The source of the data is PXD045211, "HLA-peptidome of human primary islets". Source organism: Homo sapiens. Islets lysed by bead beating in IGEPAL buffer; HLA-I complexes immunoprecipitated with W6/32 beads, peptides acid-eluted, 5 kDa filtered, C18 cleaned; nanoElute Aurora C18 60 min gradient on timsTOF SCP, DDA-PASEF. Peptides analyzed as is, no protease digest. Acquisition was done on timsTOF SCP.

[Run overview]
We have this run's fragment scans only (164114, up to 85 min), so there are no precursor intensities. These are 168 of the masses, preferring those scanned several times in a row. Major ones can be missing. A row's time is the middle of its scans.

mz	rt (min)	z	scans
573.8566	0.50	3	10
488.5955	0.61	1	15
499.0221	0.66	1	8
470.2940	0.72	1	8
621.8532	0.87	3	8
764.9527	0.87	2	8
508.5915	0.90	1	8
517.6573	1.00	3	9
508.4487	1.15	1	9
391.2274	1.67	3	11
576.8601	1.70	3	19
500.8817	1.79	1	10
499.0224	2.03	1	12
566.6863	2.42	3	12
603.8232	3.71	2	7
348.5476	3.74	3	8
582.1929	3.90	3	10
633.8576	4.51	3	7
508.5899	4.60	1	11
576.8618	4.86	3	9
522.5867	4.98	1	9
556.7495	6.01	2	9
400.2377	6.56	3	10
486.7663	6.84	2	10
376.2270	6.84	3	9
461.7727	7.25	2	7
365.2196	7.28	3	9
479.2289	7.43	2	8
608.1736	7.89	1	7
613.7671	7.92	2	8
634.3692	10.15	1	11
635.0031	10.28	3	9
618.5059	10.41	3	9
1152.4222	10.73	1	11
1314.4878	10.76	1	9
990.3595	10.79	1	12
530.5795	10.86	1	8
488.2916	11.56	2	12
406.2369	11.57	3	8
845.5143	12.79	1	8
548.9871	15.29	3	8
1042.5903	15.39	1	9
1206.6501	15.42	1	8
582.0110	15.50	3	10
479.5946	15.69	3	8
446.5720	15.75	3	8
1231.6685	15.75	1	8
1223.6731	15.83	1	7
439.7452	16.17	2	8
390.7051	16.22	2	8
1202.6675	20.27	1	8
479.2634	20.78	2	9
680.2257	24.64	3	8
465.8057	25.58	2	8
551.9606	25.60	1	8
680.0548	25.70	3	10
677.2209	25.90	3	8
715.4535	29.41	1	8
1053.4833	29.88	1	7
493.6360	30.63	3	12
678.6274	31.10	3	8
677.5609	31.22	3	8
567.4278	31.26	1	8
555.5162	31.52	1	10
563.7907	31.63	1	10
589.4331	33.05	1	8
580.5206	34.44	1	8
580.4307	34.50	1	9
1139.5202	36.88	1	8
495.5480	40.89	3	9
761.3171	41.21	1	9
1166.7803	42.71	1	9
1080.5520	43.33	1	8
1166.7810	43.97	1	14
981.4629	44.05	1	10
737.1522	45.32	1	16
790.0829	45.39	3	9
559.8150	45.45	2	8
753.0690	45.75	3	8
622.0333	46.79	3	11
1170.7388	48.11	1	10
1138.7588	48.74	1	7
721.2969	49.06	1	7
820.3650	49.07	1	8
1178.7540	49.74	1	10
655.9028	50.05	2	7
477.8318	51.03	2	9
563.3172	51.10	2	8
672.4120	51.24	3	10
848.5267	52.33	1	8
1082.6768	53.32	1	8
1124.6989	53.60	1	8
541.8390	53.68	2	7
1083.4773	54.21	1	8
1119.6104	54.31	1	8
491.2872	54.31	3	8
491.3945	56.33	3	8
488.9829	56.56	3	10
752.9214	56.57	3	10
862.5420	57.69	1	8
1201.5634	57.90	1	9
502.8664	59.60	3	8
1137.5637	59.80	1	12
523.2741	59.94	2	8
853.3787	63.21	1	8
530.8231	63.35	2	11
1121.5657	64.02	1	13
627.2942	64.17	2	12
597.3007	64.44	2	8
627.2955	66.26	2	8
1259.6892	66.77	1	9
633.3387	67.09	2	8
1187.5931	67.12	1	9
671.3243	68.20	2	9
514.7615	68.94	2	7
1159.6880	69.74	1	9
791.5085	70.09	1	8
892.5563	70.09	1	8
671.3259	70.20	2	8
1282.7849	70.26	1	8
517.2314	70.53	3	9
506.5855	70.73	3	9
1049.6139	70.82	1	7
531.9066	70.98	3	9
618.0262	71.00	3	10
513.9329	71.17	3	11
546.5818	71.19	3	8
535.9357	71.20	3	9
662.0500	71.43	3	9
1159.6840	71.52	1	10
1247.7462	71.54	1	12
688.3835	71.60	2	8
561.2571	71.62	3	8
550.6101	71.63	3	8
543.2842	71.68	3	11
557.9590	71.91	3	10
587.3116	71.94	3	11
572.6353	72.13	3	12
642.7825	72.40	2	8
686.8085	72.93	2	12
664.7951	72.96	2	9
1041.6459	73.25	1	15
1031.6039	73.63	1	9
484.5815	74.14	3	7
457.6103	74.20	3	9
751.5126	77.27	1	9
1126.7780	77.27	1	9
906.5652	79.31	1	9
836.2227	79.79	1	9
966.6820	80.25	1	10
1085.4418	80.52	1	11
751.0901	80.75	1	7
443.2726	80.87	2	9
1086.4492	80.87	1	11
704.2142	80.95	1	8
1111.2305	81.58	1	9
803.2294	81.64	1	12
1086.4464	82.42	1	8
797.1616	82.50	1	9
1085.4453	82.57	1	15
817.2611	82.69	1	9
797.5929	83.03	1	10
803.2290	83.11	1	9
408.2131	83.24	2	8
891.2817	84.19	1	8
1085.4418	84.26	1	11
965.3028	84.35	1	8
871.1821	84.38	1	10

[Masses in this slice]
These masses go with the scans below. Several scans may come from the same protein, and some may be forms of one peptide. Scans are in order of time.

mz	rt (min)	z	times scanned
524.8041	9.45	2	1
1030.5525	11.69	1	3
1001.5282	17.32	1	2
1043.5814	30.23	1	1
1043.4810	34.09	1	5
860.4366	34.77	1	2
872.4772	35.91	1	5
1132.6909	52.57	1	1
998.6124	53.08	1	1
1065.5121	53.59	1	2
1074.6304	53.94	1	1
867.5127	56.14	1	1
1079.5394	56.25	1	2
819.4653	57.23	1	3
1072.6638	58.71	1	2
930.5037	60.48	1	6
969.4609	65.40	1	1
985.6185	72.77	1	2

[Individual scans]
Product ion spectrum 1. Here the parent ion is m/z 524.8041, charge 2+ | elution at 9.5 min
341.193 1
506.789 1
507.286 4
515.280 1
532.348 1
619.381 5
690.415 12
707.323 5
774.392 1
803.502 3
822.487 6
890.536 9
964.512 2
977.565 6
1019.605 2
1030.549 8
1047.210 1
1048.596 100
Marked peaks: y5 532.348 | y6 619.381 | y7 690.415 | y8 803.502 | y9 890.536 | y10 977.565 | precursor 1048.596
Ranking: {"ASSLASSGLKK": "very high"}

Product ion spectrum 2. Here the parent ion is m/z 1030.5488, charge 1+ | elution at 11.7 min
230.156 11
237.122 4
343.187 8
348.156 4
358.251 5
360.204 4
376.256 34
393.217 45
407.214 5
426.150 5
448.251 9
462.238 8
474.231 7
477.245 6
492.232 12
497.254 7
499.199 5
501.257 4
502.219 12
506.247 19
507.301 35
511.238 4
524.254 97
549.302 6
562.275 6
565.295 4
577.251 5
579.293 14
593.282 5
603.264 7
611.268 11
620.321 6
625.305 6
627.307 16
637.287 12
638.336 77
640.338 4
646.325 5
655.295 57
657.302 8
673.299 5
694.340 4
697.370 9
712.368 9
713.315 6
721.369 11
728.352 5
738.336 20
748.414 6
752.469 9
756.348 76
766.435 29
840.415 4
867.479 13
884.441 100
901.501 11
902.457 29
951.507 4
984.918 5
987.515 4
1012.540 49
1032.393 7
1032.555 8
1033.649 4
Marked peaks: y3 376.256 | y4 507.301 | y5 638.336 | y6 766.435 | y7 867.479 | b3 393.217 | b4 524.254 | b5 655.295 | b6 756.348 | b7 884.441 | y3-H2O 358.251 | y5-H2O 620.321 | y6-H2O 748.414 | b4-H2O 506.247 | b5-H2O 637.287 | b6-H2O 738.336 | a2 237.122 | a5 627.307 | a6 728.352 | precursor-H2O 1012.540 | int. TKMM 492.232
Ranking: {"YTKMMTKK": "very high"}

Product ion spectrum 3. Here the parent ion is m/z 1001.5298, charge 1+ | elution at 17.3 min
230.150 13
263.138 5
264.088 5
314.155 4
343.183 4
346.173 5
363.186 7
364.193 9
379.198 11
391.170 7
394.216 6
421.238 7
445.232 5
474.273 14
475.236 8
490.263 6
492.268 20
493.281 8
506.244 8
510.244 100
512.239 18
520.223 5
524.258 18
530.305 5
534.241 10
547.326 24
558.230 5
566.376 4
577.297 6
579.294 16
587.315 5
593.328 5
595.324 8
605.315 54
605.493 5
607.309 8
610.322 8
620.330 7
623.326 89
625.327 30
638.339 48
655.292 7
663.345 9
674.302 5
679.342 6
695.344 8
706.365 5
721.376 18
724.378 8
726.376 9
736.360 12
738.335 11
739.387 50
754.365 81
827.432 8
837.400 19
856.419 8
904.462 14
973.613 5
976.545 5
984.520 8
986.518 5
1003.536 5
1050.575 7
Marked peaks: y3 379.198 | y4 510.244 | y5 638.339 | y6 739.387 | b2 263.138 | b3 364.193 | b5 623.326 | b6 754.365 | y2-H2O 230.150 | y5-H2O 620.330 | y6-H2O 721.376 | b4-H2O 474.273 | b5-H2O 605.315 | b6-H2O 736.360 | b7-H2O 837.400 | a5 595.324 | a6 726.376 | int. YTKM 524.258
Ranking: {"VYTKMMTK": "very high"}

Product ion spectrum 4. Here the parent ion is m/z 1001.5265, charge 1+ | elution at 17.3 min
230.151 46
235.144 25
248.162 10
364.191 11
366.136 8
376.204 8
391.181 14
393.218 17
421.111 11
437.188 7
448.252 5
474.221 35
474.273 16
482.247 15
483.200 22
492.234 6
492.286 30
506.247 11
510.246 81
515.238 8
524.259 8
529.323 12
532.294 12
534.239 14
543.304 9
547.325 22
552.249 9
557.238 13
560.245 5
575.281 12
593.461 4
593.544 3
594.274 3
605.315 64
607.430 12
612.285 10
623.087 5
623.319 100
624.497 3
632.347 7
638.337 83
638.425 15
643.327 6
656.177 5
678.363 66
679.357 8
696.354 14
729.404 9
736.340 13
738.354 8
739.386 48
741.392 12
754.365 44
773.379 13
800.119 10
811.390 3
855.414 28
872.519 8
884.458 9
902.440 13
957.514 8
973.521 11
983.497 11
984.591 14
Same precursor as scan 3 and at about the same time. Shared peaks include scan 3's b3, b5, b6, y4, y5 and y6.
Marked peaks: y2 248.162 | y4 510.246 | y5 638.337 | y6 739.386 | y7 902.440 | b3 364.191 | b4 492.286 | b5 623.319 | b6 754.365 | b7 855.414 | y2-H2O 230.151 | y4-H2O 492.234 | y7-H2O 884.458 | b4-H2O 474.273 | b5-H2O 605.315 | b6-H2O 736.340 | a2 235.144 | precursor-H2O 983.497 | int. KMM 391.181 | int. YTK 393.218 | int. YTKM 524.259
Ranking: {"VYTKMMTK": "very high"}

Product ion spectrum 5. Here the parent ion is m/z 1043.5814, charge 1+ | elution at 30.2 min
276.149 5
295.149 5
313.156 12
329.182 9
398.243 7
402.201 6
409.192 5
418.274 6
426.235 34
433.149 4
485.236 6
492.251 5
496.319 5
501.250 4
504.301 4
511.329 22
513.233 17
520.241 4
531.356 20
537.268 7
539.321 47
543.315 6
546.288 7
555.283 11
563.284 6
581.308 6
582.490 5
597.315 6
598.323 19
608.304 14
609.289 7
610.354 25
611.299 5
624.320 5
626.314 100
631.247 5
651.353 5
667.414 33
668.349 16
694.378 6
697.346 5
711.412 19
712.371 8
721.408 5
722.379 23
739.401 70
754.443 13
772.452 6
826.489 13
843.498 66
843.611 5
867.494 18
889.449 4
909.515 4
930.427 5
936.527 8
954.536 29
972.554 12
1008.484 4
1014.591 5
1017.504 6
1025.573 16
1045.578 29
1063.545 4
Marked peaks: y4 418.274 | y5 531.356 | y8 843.498 | y9 972.554 | b5 513.233 | b6 626.314 | b7 739.401 | b8 867.494 | b9 954.536 | y8-NH3 826.489 | b6-H2O 608.304 | b6-NH3 609.289 | b7-H2O 721.408 | b7-NH3 722.379 | b9-H2O 936.527 | a5 485.236 | a6 598.323 | a7 711.412 | precursor-H2O 1025.573 | int. PSQ 313.156 | int. SQL 329.182 | int. PSQL 426.235 | int. PSQLL 539.321 | int. PSQLLK 667.414
Ranking: {"AEPSQLLKSA": "very high"}

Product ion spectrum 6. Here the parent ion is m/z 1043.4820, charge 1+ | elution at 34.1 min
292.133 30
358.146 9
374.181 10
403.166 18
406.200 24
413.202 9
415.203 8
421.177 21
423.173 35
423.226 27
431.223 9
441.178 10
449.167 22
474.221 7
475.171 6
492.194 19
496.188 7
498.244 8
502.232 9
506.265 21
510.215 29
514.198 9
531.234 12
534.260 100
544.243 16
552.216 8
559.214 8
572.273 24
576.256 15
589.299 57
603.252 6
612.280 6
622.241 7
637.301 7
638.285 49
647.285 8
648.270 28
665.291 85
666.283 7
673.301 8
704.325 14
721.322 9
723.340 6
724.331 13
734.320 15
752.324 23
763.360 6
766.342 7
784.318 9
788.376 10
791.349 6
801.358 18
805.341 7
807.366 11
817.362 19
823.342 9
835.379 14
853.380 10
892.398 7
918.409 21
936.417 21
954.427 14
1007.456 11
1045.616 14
Marked peaks: y5 510.215 | y6 638.285 | y7 801.358 | b3 406.200 | b4 534.260 | b5 665.291 | b6 752.324 | b7 853.380 | b8 954.427 | y7-NH3 784.318 | b5-H2O 647.285 | b5-NH3 648.270 | b6-H2O 734.320 | b7-H2O 835.379 | b8-H2O 936.417 | a4 506.265 | a5 637.301 | a6 724.331 | int. YQ 292.133 | int. EYQ-H2O 403.166 | int. EYQ 421.177 | int. YQM 423.173 | int. EYQM 552.216 | b5+i 666.283
Ranking: {"LEYQMSTTA": "very high"}

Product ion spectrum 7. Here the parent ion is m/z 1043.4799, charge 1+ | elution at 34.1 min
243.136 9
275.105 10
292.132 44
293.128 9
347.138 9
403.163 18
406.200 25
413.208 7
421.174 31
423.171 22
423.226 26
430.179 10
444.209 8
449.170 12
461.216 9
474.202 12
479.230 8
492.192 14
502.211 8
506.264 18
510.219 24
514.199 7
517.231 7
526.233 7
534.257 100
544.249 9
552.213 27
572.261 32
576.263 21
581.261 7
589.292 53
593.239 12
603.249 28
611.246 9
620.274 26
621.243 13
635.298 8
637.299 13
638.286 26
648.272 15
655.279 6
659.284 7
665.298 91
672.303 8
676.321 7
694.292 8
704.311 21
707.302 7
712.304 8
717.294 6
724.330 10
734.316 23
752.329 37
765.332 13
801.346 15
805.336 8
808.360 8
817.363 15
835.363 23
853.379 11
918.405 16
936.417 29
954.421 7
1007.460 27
The same precursor as scan 6 and at about the same time. Recurring here: scan 6's b4, b5, b6, b7, b8, y5, y6 and y7.
Marked peaks: y5 510.219 | y6 638.286 | y7 801.346 | b2 243.136 | b3 406.200 | b4 534.257 | b5 665.298 | b6 752.329 | b7 853.379 | b8 954.421 | y6-H2O 620.274 | b4-NH3 517.231 | b5-NH3 648.272 | b6-H2O 734.316 | b7-H2O 835.363 | b8-H2O 936.417 | a4 506.264 | a5 637.299 | a6 724.330 | int. YQ 292.132 | int. QMS 347.138 | int. EYQ-H2O 403.163 | int. EYQ 421.174 | int. YQM 423.171 | int. EYQM 552.213
Ranking: {"LEYQMSTTA": "very high"}

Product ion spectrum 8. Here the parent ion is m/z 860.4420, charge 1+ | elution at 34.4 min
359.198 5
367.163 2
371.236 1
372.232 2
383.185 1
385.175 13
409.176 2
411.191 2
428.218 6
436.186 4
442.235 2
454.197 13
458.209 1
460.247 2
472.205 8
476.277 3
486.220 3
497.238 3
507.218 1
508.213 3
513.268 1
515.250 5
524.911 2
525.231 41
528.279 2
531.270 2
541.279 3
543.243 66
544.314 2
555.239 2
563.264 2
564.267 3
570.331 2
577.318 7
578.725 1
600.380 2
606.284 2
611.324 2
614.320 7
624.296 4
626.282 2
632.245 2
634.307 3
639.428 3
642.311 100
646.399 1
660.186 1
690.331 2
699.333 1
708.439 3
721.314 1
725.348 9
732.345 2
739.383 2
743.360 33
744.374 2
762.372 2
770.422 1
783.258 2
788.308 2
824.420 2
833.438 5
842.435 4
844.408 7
Marked peaks: y5 476.277 | y6 577.318 | b4 385.175 | b5 472.205 | b6 543.243 | b7 642.311 | b8 743.360 | y4-H2O 371.236 | b4-H2O 367.163 | b5-H2O 454.197 | b6-H2O 525.231 | b7-H2O 624.296 | b8-H2O 725.348 | a6 515.250 | a7 614.320 | precursor-H2O 842.435 | int. TSAV 359.198 | int. PATSA 428.218 | b8+i 744.374
Ranking: {"DPATSAVTV": "very high"}

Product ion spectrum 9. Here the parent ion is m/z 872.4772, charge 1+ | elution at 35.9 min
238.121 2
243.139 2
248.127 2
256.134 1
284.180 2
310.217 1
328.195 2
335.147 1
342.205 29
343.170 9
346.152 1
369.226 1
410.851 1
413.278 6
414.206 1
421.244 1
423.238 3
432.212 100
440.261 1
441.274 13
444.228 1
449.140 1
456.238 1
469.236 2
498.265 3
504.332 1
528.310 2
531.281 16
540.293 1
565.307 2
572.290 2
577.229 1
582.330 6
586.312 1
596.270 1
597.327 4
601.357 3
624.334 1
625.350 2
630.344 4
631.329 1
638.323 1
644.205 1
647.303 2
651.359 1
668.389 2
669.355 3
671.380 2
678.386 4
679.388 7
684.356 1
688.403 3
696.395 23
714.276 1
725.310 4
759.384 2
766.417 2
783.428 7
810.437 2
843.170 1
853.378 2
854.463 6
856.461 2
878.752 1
Marked peaks: y3 248.127 | y5 432.212 | y6 531.281 | y7 630.344 | y8 759.384 | b2 243.139 | b3 342.205 | b4 441.274 | b6 625.350 | b7 696.395 | b8 783.428 | y5-H2O 414.206 | b7-H2O 678.386 | a4 413.278 | precursor-H2O 854.463 | int. PSA-H2O 238.121 | int. PSA 256.134
Ranking: {"IEVVPSASA": "very high"}
Likely interfering peptide: NASPVISSV (1+), giving b5 469.236 | b6 582.330 | y6 601.357 | b7 669.355

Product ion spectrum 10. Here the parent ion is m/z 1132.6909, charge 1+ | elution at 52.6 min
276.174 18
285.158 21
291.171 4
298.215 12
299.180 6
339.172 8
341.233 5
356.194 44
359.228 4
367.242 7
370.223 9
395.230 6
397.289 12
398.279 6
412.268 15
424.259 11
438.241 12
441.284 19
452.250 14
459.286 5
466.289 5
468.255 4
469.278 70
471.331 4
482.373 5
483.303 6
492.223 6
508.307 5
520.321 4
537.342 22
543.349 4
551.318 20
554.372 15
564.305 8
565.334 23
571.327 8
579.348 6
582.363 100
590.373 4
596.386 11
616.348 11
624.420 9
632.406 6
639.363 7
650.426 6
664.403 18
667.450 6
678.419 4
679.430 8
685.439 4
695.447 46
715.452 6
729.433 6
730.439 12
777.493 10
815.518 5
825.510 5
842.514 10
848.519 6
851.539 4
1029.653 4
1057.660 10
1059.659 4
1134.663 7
Marked peaks: y3 291.171 | y4 438.241 | y5 551.318 | y6 664.403 | y7 777.493 | y8 848.519 | b3 285.158 | b4 356.194 | b5 469.278 | b6 582.363 | b7 695.447 | b8 842.514 | b10 1057.660 | b5-NH3 452.250 | b6-NH3 565.334 | b7-NH3 678.419 | b8-NH3 825.510 | a5 441.284 | a6 554.372 | a7 667.450 | a10 1029.653 | int. FK 276.174 | int. AIL 298.215
Ranking: {"GQVAILLFKSG": "very high"}

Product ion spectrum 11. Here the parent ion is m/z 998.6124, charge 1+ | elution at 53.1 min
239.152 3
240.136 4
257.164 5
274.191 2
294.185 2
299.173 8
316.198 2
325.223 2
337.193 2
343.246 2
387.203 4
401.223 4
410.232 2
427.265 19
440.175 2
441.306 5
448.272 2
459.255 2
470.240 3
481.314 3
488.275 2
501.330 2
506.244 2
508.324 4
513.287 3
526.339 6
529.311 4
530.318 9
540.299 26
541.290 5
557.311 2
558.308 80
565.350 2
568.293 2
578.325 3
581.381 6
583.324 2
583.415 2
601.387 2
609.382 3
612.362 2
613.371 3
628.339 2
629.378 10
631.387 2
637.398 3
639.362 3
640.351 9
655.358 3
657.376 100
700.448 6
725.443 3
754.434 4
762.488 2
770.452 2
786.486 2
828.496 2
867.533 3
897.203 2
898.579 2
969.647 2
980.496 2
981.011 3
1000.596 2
Marked peaks: y4 441.306 | y6 700.448 | y7 828.496 | b3 299.173 | b4 427.265 | b5 558.308 | b6 657.376 | b7 754.434 | b8 867.533 | b4-NH3 410.232 | b5-H2O 540.299 | b5-NH3 541.290 | b6-H2O 639.362 | b6-NH3 640.351 | a5 530.318 | a6 629.378 | int. QK 257.164
Ranking: {"GLQKMVPLL": "very high"}

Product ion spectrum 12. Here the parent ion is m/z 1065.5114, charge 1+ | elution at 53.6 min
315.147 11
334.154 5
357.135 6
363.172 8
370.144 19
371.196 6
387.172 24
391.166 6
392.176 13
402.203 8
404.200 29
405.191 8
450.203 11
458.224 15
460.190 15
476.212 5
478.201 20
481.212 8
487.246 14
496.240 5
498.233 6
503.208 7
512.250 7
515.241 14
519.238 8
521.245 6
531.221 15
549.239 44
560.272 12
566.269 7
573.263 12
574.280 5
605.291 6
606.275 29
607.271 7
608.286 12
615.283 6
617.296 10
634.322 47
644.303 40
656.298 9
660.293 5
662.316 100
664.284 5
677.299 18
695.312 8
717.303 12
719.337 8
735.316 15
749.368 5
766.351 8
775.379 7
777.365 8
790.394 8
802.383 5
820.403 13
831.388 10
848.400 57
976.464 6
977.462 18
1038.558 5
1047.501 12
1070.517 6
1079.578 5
Marked peaks: y3 404.200 | y5 608.286 | y6 695.312 | y7 766.351 | b4 371.196 | b5 458.224 | b6 515.241 | b7 662.316 | b8 848.400 | b9 976.464 | y6-H2O 677.299 | b7-H2O 644.303 | a6 487.246 | a7 634.322 | a8 820.403 | precursor-H2O 1047.501 | int. ASGF 363.172 | int. GFWQ 519.238
Ranking: {"GEIASGFWQA": "very high"}

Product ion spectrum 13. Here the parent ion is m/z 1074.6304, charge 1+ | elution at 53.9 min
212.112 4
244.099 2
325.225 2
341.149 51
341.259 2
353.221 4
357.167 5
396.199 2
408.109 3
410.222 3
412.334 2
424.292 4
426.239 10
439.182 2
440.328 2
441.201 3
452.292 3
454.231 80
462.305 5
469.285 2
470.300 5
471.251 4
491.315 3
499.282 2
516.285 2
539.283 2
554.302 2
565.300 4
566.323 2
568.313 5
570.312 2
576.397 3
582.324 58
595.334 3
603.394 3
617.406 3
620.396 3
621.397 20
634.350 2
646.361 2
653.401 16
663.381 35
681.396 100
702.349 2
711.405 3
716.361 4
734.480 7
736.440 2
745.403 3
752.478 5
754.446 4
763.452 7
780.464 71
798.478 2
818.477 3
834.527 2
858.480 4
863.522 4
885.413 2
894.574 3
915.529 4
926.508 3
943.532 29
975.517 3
Marked peaks: y5 621.397 | y6 734.480 | y7 863.522 | b3 341.149 | b4 454.231 | b5 582.324 | b6 681.396 | b7 780.464 | b8 943.532 | b5-NH3 565.300 | b6-H2O 663.381 | b7-NH3 763.452 | b8-NH3 926.508 | a4 426.239 | a6 653.401 | a7 752.478 | a8 915.529 | int. IKV 341.259 | int. IKVV 440.328 | int. EIKV 470.300
Ranking: {"PNEIKVVYL": "very high"}

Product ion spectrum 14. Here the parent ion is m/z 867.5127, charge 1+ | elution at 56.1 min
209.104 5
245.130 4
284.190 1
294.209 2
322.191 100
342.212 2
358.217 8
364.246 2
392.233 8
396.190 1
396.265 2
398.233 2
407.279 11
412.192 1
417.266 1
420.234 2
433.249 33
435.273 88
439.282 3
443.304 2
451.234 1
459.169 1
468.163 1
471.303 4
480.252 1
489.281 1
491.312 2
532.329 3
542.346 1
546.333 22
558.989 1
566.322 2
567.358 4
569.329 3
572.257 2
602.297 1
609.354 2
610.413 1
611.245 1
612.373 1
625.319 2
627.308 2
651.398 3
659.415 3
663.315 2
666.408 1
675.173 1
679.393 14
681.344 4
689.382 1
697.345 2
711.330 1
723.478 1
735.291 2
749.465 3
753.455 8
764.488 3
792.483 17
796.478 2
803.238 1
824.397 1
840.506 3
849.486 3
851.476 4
Marked peaks: y4 433.249 | y5 546.333 | y6 659.415 | y7 796.478 | b2 209.104 | b3 322.191 | b4 435.273 | b5 532.329 | b6 679.393 | b7 792.483 | b4-H2O 417.266 | a4 407.279 | a6 651.398 | a7 764.488 | int. PF 245.130 | int. IPF 358.217 | int. IIPF 471.303
Ranking: {"AHIIPFLG": "very high"}

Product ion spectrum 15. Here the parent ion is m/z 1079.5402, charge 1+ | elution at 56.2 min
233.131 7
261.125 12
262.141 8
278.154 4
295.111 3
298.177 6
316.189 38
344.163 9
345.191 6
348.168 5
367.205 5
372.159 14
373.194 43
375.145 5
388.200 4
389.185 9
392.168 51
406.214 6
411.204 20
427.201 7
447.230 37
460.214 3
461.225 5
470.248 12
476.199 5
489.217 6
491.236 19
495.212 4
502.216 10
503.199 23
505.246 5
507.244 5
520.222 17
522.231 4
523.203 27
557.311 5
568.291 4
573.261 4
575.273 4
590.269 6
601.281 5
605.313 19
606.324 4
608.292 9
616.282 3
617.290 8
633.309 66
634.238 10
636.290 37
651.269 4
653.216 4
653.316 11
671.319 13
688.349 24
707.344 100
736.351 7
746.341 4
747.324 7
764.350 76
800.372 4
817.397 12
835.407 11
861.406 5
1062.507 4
Marked peaks: y3 316.189 | y4 447.230 | y6 707.344 | y7 835.407 | b3 373.194 | b4 470.248 | b5 633.309 | b6 764.350 | b7 861.406 | y3-H2O 298.177 | y7-H2O 817.397 | b5-NH3 616.282 | b6-H2O 746.341 | b6-NH3 747.324 | a5 605.313 | a6 736.351 | precursor-NH3 1062.507 | int. PY-CO 233.131 | int. PY 261.125 | int. YM 295.111 | int. QPY 389.185 | int. PYM 392.168 | int. PYMP 489.217 | int. QPYM 520.222 | int. PYMPT 590.269 | a5+i 606.324
Ranking: {"MLQPYMPTV": "very high"}

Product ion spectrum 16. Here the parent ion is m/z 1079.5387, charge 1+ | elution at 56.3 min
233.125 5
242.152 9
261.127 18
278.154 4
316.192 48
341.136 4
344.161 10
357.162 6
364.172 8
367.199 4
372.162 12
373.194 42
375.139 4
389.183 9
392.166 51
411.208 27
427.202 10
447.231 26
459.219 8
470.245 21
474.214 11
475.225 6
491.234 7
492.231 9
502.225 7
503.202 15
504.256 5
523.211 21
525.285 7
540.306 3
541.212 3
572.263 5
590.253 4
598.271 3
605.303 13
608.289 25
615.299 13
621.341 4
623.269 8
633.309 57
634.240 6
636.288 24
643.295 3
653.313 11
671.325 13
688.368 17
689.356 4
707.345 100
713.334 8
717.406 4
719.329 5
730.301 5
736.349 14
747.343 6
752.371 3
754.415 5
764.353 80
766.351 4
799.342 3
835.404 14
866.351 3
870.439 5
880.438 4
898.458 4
Same precursor as scan 15 and at about the same time. Shared peaks include that scan's b3, b4, b5, b6, y3, y4, y6 and y7.
Marked peaks: y3 316.192 | y4 447.231 | y6 707.345 | y7 835.404 | b3 373.194 | b4 470.245 | b5 633.309 | b6 764.353 | b5-H2O 615.299 | a6 736.349 | int. LQ 242.152 | int. PY 261.127 | int. QPY 389.183 | int. PYM 392.166
Ranking: {"MLQPYMPTV": "very high"}

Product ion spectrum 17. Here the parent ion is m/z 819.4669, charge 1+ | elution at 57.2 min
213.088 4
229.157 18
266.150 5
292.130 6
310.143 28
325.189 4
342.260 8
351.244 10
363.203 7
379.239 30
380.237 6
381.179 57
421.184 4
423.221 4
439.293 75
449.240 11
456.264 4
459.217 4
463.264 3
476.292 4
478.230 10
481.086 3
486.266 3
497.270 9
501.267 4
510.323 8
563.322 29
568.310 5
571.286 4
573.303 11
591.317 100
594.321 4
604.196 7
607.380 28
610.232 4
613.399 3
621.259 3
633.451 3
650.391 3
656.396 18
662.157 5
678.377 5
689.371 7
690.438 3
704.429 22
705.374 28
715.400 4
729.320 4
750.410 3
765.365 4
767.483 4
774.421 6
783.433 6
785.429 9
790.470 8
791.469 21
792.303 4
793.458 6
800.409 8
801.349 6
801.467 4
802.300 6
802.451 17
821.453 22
Marked peaks: y2 229.157 | y4 439.293 | y5 510.323 | y6 607.380 | y7 704.429 | b2 213.088 | b3 310.143 | b4 381.179 | b5 478.230 | b6 591.317 | b6-H2O 573.303 | a6 563.322 | precursor-H2O 801.467 | precursor-NH3 802.451 | int. PPA 266.150 | int. PPAP 363.203 | int. PAPL 379.239 | int. PPAPL 476.292 | int. PAPL+i 380.237
Ranking: {"DPPAPLPL": "high"}

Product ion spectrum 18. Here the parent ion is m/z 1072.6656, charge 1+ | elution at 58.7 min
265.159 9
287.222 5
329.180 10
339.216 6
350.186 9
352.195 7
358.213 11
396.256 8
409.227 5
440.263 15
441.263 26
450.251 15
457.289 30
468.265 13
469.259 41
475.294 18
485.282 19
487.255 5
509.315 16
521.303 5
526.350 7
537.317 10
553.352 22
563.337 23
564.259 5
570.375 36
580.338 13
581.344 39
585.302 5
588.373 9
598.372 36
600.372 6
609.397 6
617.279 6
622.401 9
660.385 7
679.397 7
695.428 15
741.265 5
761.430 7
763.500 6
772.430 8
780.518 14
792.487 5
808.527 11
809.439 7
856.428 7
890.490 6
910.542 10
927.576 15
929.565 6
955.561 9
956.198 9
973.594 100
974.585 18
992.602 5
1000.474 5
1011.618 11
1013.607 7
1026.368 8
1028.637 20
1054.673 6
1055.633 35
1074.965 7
Marked peaks: y2 265.159 | y4 475.294 | y5 588.373 | b4 485.282 | b5 598.372 | b6 695.428 | b7 808.527 | b8 955.561 | y4-H2O 457.289 | b4-NH3 468.265 | b5-H2O 580.338 | b5-NH3 581.344 | a5 570.375 | a7 780.518 | a8 927.576 | precursor-H2O 1054.673 | precursor-NH3 1055.633 | int. LNT 329.180 | int. PLF 358.213
Ranking: {"RLNTIPLFV": "very high"}

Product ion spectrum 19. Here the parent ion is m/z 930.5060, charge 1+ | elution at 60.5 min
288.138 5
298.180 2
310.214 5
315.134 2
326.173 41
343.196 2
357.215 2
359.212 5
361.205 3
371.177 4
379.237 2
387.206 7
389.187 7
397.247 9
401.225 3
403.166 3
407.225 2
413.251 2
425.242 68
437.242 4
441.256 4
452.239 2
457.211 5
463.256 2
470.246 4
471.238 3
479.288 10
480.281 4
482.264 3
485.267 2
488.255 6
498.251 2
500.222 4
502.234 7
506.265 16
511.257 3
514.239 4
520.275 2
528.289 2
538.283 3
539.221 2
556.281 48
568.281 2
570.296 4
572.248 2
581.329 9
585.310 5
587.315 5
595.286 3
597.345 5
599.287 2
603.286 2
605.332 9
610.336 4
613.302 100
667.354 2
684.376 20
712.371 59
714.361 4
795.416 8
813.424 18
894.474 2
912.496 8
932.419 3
Marked peaks: y5 506.265 | y6 605.332 | b3 326.173 | b4 425.242 | b5 556.281 | b6 613.302 | b7 712.371 | b8 813.424 | y4-H2O 357.215 | y5-H2O 488.255 | b4-H2O 407.225 | b6-H2O 595.286 | b8-H2O 795.416 | a3 298.180 | a4 397.247 | a5 528.289 | a6 585.310 | a7 684.376 | precursor-H2O 912.496 | int. VMG 288.138 | int. PIV 310.214 | int. VMGV 387.206 | int. MGVT 389.187 | int. IVMG 401.225 | int. PIVM 441.256 | int. PIVMGV 597.345
Ranking: {"DPIVMGVTV": "very high"}

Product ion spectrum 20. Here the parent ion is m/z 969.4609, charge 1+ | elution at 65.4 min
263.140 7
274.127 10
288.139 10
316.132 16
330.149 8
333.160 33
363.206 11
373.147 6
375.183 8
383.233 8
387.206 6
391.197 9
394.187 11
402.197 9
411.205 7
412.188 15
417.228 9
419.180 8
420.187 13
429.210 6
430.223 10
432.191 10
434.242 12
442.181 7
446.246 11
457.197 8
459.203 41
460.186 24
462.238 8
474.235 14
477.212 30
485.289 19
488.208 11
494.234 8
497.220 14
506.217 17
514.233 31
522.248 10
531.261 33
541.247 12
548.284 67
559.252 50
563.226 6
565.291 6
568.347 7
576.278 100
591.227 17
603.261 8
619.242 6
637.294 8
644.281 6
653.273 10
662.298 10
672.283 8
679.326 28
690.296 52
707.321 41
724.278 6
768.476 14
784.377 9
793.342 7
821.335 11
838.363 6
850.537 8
Marked peaks: y2 263.140 | y3 394.187 | y6 637.294 | y7 784.377 | b3 333.160 | b4 420.187 | b5 477.212 | b6 576.278 | b7 707.321 | b8 838.363 | b5-H2O 459.203 | b5-NH3 460.186 | b6-NH3 559.252 | b7-NH3 690.296 | b8-NH3 821.335 | a6 548.284 | a7 679.326 | int. GVM 288.139 | int. FSGV 391.197 | int. GVMM 419.180
Ranking: {"NAFSGVMML": "very high"}

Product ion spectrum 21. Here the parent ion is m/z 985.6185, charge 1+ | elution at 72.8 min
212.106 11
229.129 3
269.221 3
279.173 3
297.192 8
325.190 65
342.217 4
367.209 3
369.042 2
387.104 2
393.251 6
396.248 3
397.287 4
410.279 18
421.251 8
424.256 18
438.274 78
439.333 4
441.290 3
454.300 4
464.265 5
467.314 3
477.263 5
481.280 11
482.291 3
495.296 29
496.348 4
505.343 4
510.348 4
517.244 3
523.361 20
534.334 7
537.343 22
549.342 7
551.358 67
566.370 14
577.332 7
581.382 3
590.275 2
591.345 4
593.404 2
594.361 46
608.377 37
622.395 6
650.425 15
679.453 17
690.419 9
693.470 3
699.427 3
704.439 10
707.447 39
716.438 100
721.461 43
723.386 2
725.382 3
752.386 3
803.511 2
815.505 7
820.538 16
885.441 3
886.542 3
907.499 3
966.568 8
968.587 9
Marked peaks: y2 279.173 | y4 505.343 | y6 716.438 | y7 815.505 | y8 886.542 | b5 481.280 | b6 594.361 | b7 707.447 | b8 820.538 | b6-NH3 577.332 | b7-NH3 690.419 | b8-NH3 803.511 | a6 566.370 | a7 679.453 | precursor-NH3 968.587 | int. PNI 325.190 | int. VPNI 424.256 | int. PNIL 438.274 | int. NILL 454.300 | int. PNILL 551.358 | b5+i 482.291
Ranking: {"VAVPNILLF": "very high"}

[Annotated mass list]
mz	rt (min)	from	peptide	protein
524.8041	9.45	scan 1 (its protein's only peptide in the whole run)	ASSLASSGLKK	ERC1 (rests on one peptide)
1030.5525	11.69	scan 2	YTKMMTKK	G6PD
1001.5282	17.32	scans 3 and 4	VYTKMMTK	G6PD
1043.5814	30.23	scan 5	AEPSQLLKSA	JUP
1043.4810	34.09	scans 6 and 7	LEYQMSTTA	JUP
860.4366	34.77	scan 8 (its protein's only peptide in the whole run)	DPATSAVTV	KBTBD4 (rests on one peptide)
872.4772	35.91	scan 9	IEVVPSASA	RPL12
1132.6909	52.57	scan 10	GQVAILLFKSG	DYNLL1 (or a close relative)
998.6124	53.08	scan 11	GLQKMVPLL	JUP
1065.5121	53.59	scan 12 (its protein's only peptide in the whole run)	GEIASGFWQA	LHFPL2 (rests on one peptide)
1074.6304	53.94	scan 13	PNEIKVVYL	RPL12
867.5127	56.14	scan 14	AHIIPFLG	PPT1
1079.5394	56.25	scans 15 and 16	MLQPYMPTV	MARS1
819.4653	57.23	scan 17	DPPAPLPL	PPT1
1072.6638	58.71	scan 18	RLNTIPLFV	JUP
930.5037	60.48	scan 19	DPIVMGVTV	EIF5B
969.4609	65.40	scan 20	NAFSGVMML	ECHDC1
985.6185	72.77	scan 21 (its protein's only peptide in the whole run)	VAVPNILLF	TXNDC15 (rests on one peptide)

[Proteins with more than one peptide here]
- Scans 2, 3 and 4: 2 peptides of Glucose-6-phosphate 1-dehydrogenase (G6PD, P11413). These scans cover residues 400-408 of its 515 residues.
- Scans 5, 6, 7, 11 and 18: 4 peptides of Junction plakoglobin (JUP, P14923). These scans cover residues 72-80, 117-126, 269-277 and 582-590 of its 745 residues.
- Scans 9 and 13: 2 peptides of Large ribosomal subunit protein uL11 (RPL12, P30050). These scans cover residues 7-15 and 71-79 of its 165 residues.
- Scans 14 and 17: 2 peptides of Palmitoyl-protein thioesterase 1 (PPT1, P50897). These scans cover residues 28-35 and 299-306 of its 306 residues.